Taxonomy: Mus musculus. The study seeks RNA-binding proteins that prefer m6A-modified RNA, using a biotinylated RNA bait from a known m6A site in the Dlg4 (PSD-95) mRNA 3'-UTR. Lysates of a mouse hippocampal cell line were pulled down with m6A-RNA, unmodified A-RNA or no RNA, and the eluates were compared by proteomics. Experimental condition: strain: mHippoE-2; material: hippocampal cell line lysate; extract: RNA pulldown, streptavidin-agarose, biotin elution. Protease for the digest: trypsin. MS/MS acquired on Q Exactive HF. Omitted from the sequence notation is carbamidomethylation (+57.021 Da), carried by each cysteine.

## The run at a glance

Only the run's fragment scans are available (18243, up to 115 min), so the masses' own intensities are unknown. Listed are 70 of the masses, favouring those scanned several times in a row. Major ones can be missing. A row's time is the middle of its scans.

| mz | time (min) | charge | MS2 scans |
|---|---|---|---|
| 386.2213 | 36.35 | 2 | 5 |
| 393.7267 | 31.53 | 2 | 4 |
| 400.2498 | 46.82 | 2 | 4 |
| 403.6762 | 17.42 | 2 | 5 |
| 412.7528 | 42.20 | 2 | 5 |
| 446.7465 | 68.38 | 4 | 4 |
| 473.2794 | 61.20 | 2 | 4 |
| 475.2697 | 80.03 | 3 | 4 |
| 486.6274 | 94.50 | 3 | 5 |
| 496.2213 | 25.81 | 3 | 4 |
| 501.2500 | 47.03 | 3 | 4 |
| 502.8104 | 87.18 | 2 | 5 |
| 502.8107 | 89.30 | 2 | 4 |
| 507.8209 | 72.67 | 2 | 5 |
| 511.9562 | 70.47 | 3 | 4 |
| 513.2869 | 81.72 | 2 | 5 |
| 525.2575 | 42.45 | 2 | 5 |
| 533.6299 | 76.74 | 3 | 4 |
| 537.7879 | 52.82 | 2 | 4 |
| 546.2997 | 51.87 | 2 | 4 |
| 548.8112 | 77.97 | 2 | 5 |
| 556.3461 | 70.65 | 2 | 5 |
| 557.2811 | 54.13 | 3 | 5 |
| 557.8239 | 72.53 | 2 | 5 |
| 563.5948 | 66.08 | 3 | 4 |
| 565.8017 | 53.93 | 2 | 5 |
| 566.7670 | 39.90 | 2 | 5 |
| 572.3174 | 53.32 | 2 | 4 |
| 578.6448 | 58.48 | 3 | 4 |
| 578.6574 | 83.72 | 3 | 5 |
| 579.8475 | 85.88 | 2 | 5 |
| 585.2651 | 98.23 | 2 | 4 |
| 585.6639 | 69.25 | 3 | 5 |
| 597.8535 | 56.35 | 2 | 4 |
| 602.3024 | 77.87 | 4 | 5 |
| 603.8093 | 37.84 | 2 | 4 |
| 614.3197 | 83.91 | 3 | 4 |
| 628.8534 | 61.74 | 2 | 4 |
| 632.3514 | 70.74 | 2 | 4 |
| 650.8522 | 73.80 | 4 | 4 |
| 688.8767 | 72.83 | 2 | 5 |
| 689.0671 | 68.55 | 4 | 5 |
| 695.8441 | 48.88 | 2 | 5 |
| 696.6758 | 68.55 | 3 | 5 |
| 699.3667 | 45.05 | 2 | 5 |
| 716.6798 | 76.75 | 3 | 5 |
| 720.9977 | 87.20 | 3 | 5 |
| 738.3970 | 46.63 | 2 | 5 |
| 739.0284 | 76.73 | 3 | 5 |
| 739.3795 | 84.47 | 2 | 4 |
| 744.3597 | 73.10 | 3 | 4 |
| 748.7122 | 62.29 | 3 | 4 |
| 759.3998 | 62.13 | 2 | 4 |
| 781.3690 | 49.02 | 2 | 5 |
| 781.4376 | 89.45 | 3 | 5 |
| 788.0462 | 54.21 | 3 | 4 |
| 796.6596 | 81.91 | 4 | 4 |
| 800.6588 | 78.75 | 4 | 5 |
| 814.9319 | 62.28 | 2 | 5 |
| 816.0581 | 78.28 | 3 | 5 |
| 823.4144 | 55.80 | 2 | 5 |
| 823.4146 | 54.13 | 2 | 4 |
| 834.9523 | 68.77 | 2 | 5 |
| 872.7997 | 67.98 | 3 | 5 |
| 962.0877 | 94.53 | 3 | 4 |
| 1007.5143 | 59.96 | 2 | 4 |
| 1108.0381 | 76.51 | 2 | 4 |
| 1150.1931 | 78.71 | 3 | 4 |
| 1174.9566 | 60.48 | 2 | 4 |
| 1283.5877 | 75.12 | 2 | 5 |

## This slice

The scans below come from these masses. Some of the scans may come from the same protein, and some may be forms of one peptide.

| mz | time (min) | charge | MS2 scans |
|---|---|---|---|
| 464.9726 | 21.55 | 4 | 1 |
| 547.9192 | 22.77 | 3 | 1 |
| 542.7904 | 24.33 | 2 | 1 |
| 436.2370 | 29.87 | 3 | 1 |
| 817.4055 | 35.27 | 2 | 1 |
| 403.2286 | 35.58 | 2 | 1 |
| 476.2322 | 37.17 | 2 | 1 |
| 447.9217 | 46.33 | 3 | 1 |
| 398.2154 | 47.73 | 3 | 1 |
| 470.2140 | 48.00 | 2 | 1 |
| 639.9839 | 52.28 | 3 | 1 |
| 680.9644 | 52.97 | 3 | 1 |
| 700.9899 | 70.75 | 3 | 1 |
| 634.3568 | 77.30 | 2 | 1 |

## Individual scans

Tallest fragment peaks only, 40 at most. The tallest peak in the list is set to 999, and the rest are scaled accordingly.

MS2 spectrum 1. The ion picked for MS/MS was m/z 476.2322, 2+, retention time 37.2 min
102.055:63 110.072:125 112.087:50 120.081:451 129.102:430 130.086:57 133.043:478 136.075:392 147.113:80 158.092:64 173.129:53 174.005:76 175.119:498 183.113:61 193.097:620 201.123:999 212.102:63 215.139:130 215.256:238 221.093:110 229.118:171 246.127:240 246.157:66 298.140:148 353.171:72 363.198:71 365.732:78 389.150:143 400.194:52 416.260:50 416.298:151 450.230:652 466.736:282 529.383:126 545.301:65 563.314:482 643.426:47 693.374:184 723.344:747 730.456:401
Marked peaks: y1 at 175.119, y3 at 363.198, y4 at 450.230, y5 at 563.314, y6 at 723.344, b2 at 229.118, b3 at 389.150, y1-NH3 at 158.092, y5-H2O at 545.301, y6-H2O++ at 353.171, a2 at 201.123, imm. R-NH3 at 112.087, imm. C(cam) at 133.043
Best hit: DLCLSSTR
Chance of being right: 0.99
Further peaks fit a co-eluting peptide: GYSNLLKR (2+, m/z 475.77): b2 at 221.093, y3 at 416.298, y4 at 529.383, y5 at 643.426, y6 at 730.456

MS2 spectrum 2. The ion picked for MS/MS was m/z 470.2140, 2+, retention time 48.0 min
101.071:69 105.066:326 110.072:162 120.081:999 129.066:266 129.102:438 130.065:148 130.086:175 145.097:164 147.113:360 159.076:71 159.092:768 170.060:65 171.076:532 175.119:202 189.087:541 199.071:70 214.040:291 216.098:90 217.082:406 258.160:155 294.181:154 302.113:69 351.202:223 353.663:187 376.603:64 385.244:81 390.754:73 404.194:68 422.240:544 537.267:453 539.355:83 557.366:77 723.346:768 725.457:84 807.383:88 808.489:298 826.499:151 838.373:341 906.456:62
Marked peaks: y1 at 147.113, y2 at 294.181, y3 at 351.202, y4 at 422.240, y5 at 537.267, y6 at 723.346, y7 at 838.373, b2 at 217.082, y1-H2O at 129.102, y1-NH3 at 130.086, y6-NH3++ at 353.663, b2-H2O at 199.071, a2 at 189.087, int AG-CO at 101.071, int AG at 129.066, int DW at 302.113, imm. F at 120.081, imm. W at 159.092
Best hit: TDWDAGFK
Chance of being right: 0.99

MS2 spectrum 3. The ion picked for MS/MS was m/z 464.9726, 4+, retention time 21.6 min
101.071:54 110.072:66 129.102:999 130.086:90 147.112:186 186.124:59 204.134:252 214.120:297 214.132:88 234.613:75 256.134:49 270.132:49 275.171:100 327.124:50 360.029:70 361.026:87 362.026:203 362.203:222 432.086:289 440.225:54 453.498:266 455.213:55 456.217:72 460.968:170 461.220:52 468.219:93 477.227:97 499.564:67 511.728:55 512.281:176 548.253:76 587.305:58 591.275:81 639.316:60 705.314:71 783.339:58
Marked peaks: y1 at 147.112, y2 at 204.134, y3 at 275.171, y4 at 362.203, y5 at 477.227, y6 at 591.275, y7 at 705.314, b4 at 468.219, b4++ at 234.613, b5++ at 270.132, b8++ at 456.217, y1-H2O at 129.102, y1-NH3 at 130.086, y2-H2O at 186.124, a4 at 440.225, imm. Q at 101.071, imm. H at 110.072
Best hit: SKDHAEDKLQNNDSAGK
Chance of being right: 0.99

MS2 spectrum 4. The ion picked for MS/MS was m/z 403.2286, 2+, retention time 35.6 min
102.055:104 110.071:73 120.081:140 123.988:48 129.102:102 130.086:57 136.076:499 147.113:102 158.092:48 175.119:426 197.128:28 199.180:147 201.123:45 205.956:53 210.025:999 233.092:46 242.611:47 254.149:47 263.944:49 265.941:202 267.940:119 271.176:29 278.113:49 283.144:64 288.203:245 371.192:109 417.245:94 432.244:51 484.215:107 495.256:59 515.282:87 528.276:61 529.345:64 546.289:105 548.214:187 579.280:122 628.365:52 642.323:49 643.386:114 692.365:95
Marked peaks: y1 at 147.113, y4 at 432.244, y5 at 579.280, y6 at 692.365, y1-H2O at 129.102, y1-NH3 at 130.086, y5-CH4SO at 515.282, y6-CH4SO at 628.365, a2 at 199.180
Best hit: IIM[Oxidation]GLDK
Chance of being right: 0.90

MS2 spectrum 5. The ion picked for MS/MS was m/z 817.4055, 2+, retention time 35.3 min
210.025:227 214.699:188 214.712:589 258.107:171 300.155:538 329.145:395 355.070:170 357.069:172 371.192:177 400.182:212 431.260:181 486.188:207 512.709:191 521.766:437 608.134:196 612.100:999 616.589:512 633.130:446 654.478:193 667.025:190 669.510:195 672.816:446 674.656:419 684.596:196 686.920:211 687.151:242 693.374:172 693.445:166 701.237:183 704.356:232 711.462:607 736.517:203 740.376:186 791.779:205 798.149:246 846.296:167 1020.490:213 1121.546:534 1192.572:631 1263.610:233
Marked peaks: y4 at 431.260, y7 at 704.356, y10 at 1020.490, y11 at 1121.546, y12 at 1192.572, y13 at 1263.610, b3 at 300.155, b4 at 371.192, int DAA at 258.107, int DAAA at 329.145, int DGNI at 400.182
Best hit: IDAAAATTTNASDGNIK
Chance of being right: 0.90

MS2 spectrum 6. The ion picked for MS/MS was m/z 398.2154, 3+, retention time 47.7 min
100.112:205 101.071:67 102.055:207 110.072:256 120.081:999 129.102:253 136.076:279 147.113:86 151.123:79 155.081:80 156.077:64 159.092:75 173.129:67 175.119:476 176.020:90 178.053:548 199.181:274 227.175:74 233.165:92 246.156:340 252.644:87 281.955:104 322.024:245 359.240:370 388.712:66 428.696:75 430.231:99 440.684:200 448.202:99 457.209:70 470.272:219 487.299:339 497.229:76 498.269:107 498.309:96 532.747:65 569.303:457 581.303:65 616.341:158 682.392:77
Marked peaks: y1 at 175.119, y2 at 246.156, y3 at 359.240, y4 at 487.299, y5 at 616.341, b4 at 430.231, y4-NH3 at 470.272, imm. Q at 101.071, imm. E at 102.055, imm. F at 120.081
Best hit: SKDVFEQLAR
Chance of being right: 0.99

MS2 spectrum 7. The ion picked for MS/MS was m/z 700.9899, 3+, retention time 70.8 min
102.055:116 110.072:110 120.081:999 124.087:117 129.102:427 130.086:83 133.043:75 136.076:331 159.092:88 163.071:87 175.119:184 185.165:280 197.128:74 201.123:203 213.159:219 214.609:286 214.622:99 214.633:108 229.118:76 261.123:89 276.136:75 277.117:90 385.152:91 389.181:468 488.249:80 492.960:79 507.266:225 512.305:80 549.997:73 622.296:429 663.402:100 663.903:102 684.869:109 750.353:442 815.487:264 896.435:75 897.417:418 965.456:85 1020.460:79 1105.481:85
Marked peaks: none made
Best hit: no reliable match

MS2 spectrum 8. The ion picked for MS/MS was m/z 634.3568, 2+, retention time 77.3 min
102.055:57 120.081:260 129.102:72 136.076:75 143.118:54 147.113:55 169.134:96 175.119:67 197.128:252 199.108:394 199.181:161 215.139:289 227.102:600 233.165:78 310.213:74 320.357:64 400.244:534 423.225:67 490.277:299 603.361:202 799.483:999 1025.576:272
Marked peaks: y1 at 175.119, y4 at 490.277, y5 at 603.361, y7 at 799.483, y7++ at 400.244, y9 at 1025.576, a1 at 102.055, a2 at 215.139, int PV-CO at 169.134, int PV at 197.128, int PE-CO at 199.108, int PE at 227.102, int PVI at 310.213, int PEPV at 423.225, imm. F at 120.081
Best hit: ELPEPVIPFAR
Chance of being right: 0.99

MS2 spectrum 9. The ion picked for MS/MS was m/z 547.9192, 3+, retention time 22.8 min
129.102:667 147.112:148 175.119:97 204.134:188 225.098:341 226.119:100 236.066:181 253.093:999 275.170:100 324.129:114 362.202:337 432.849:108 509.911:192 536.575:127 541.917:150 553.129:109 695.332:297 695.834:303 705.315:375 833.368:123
Compared with scan 3, the neutral mass is about 215.13 Da lighter. Recurring here: that scan's y1, y2, y3, y4 and y7. Moved by the same mass: that scan's b4 to 253.093 (b2 here).
Marked peaks: y1 at 147.112, y2 at 204.134, y3 at 275.170, y4 at 362.202, y7 at 705.315, y8 at 833.368, y13++ at 695.332, b2 at 253.093, b3 at 324.129, y1-H2O at 129.102, a2 at 225.098, precursor-H2O+++ at 541.917, y13++ isotope at 695.834
Best hit: DHAEDKLQNNDSAGK
Chance of being right: 0.99

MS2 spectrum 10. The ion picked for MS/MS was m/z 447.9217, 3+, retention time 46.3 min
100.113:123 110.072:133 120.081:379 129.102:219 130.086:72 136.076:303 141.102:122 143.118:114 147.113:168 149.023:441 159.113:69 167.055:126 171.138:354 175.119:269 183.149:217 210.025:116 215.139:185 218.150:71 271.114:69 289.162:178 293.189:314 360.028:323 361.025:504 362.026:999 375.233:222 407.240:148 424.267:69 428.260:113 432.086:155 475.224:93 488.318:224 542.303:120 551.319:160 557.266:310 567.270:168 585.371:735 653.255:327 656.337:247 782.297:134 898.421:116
Marked peaks: y1 at 175.119, y3 at 375.233, y4 at 488.318, y5 at 585.371, y5++ at 293.189, b5 at 557.266, b6 at 656.337
Best hit: SSRPEVTPISLR
Chance of being right: 0.99

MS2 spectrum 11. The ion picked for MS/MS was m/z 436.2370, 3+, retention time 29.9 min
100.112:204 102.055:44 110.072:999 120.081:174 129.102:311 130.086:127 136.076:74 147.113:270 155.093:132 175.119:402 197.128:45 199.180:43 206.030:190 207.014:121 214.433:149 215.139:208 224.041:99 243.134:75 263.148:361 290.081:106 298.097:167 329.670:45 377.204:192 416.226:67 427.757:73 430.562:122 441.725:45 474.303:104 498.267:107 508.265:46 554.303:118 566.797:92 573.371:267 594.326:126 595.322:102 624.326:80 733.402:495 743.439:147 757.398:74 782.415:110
Marked peaks: y1 at 175.119, y4 at 554.303, y6 at 782.415, b4++ at 263.148, b6++ at 377.204, b7++ at 441.725, b8++ at 498.267, b9++ at 566.797, b4-NH3 at 508.265, precursor-NH3+++ at 430.562, imm. E at 102.055, imm. H at 110.072
Best hit: RRPDLDEIHR
Chance of being right: 0.99

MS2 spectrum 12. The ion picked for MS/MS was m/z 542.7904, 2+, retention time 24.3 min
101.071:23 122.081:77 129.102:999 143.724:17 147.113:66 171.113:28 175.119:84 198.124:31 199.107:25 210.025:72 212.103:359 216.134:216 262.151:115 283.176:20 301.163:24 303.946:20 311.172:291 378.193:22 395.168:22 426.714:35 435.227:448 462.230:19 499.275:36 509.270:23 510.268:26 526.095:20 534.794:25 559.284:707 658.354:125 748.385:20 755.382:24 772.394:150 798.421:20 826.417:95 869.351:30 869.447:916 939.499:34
Marked peaks: y1 at 175.119, y2 at 262.151, y4 at 462.230, y5 at 559.284, y6 at 658.354, y7 at 772.394, y8 at 869.447, y8++ at 435.227, y9++ at 499.275, b2 at 216.134, y8-NH3++ at 426.714, b2-H2O at 198.124, b2-NH3 at 199.107, b5-NH3 at 509.270, int PN at 212.103, int PNV at 311.172
Best hit: SKPNVPAESR
Chance of being right: 0.99

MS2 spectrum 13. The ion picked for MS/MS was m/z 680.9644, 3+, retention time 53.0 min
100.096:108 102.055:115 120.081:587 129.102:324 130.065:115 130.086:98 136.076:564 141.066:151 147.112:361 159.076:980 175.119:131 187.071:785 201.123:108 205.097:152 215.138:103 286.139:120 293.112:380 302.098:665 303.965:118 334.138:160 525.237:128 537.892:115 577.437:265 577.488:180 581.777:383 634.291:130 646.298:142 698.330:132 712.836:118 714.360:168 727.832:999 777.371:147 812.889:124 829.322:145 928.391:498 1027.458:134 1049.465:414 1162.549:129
Marked peaks: y1 at 175.119, y5 at 634.291, y9 at 1049.465, y9++ at 525.237, y10 at 1162.549, y10++ at 581.777, y11++ at 646.298, y12++ at 727.832, y13++ at 777.371, y14++ at 812.889, b2 at 187.071, b3 at 302.098, a2 at 159.076, int DAV at 286.139, int YE at 293.112, imm. E at 102.055, imm. Y at 136.076
Best hit: DADDAVYELN[Deamidated]GKDLCGER
Chance of being right: 0.95

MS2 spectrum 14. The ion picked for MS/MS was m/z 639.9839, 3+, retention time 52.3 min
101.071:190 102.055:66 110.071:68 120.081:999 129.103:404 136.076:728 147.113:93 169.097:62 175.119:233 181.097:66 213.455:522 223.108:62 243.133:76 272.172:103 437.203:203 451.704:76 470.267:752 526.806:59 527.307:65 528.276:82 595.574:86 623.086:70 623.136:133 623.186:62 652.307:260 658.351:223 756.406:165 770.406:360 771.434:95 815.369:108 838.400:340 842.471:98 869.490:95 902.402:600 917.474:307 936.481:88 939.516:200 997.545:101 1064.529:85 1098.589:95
Marked peaks: y1 at 175.119, y5 at 652.307, y6 at 815.369, y7 at 902.402, y7++ at 451.704, y14++ at 838.400, b5 at 528.276, b7 at 770.406, b8 at 917.474, int IE at 243.133, int VSYS at 437.203, imm. E at 102.055, imm. F at 120.081, imm. Y at 136.076
Best hit: KNEGVIEFVSYSDM[Oxidation]KR
Chance of being right: 0.99

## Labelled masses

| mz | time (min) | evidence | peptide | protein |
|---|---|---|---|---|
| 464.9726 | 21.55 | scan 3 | SKDHAEDKLQNNDSAGK | Srsf4 |
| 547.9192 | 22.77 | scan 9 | DHAEDKLQNNDSAGK | Srsf4 |
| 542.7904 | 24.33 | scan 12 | SKPNVPAESR | Srsf4 |
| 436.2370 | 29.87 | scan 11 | RRPDLDEIHR | Znf593 |
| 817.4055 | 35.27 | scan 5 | IDAAAATTTNASDGNIK | Fam13b |
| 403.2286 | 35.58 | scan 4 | IIM[Oxidation]GLDK | Ncbp2 |
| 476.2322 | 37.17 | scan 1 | DLCLSSTR | Fam13b |
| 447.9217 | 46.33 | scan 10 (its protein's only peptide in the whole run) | SSRPEVTPISLR | Gas2l1 (rests on one peptide) |
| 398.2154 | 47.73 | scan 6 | SKDVFEQLAR | Mcm3 |
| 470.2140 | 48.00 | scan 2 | TDWDAGFK | Ncbp2 |
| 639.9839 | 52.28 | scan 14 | KNEGVIEFVSYSDM[Oxidation]KR | Srsf4 |
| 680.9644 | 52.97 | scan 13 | DADDAVYELN[Deamidated]GKDLCGER | Srsf4 |
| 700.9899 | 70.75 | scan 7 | unknown | - |
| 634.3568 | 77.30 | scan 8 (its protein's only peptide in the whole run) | ELPEPVIPFAR | Arhgap22 (rests on one peptide) |

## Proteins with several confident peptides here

- Scans 1 and 5: 2 peptides of Protein FAM13B (Fam13b, Q8K2H3). These scans cover residues 285-301 and 766-773 of its 851 residues.
- Scans 2 and 4: 2 peptides of Nuclear cap-binding protein subunit 2 (Ncbp2, Q9CQ49). These scans cover residues 69-75 and 113-120 of its 156 residues.
- Scans 3, 9, 12, 13 and 14: 5 peptides of Serine/arginine-rich splicing factor 4 (Srsf4, Q8VE97). These scans cover residues 47-64, 140-155, 270-286 and 445-454 of its 489 residues.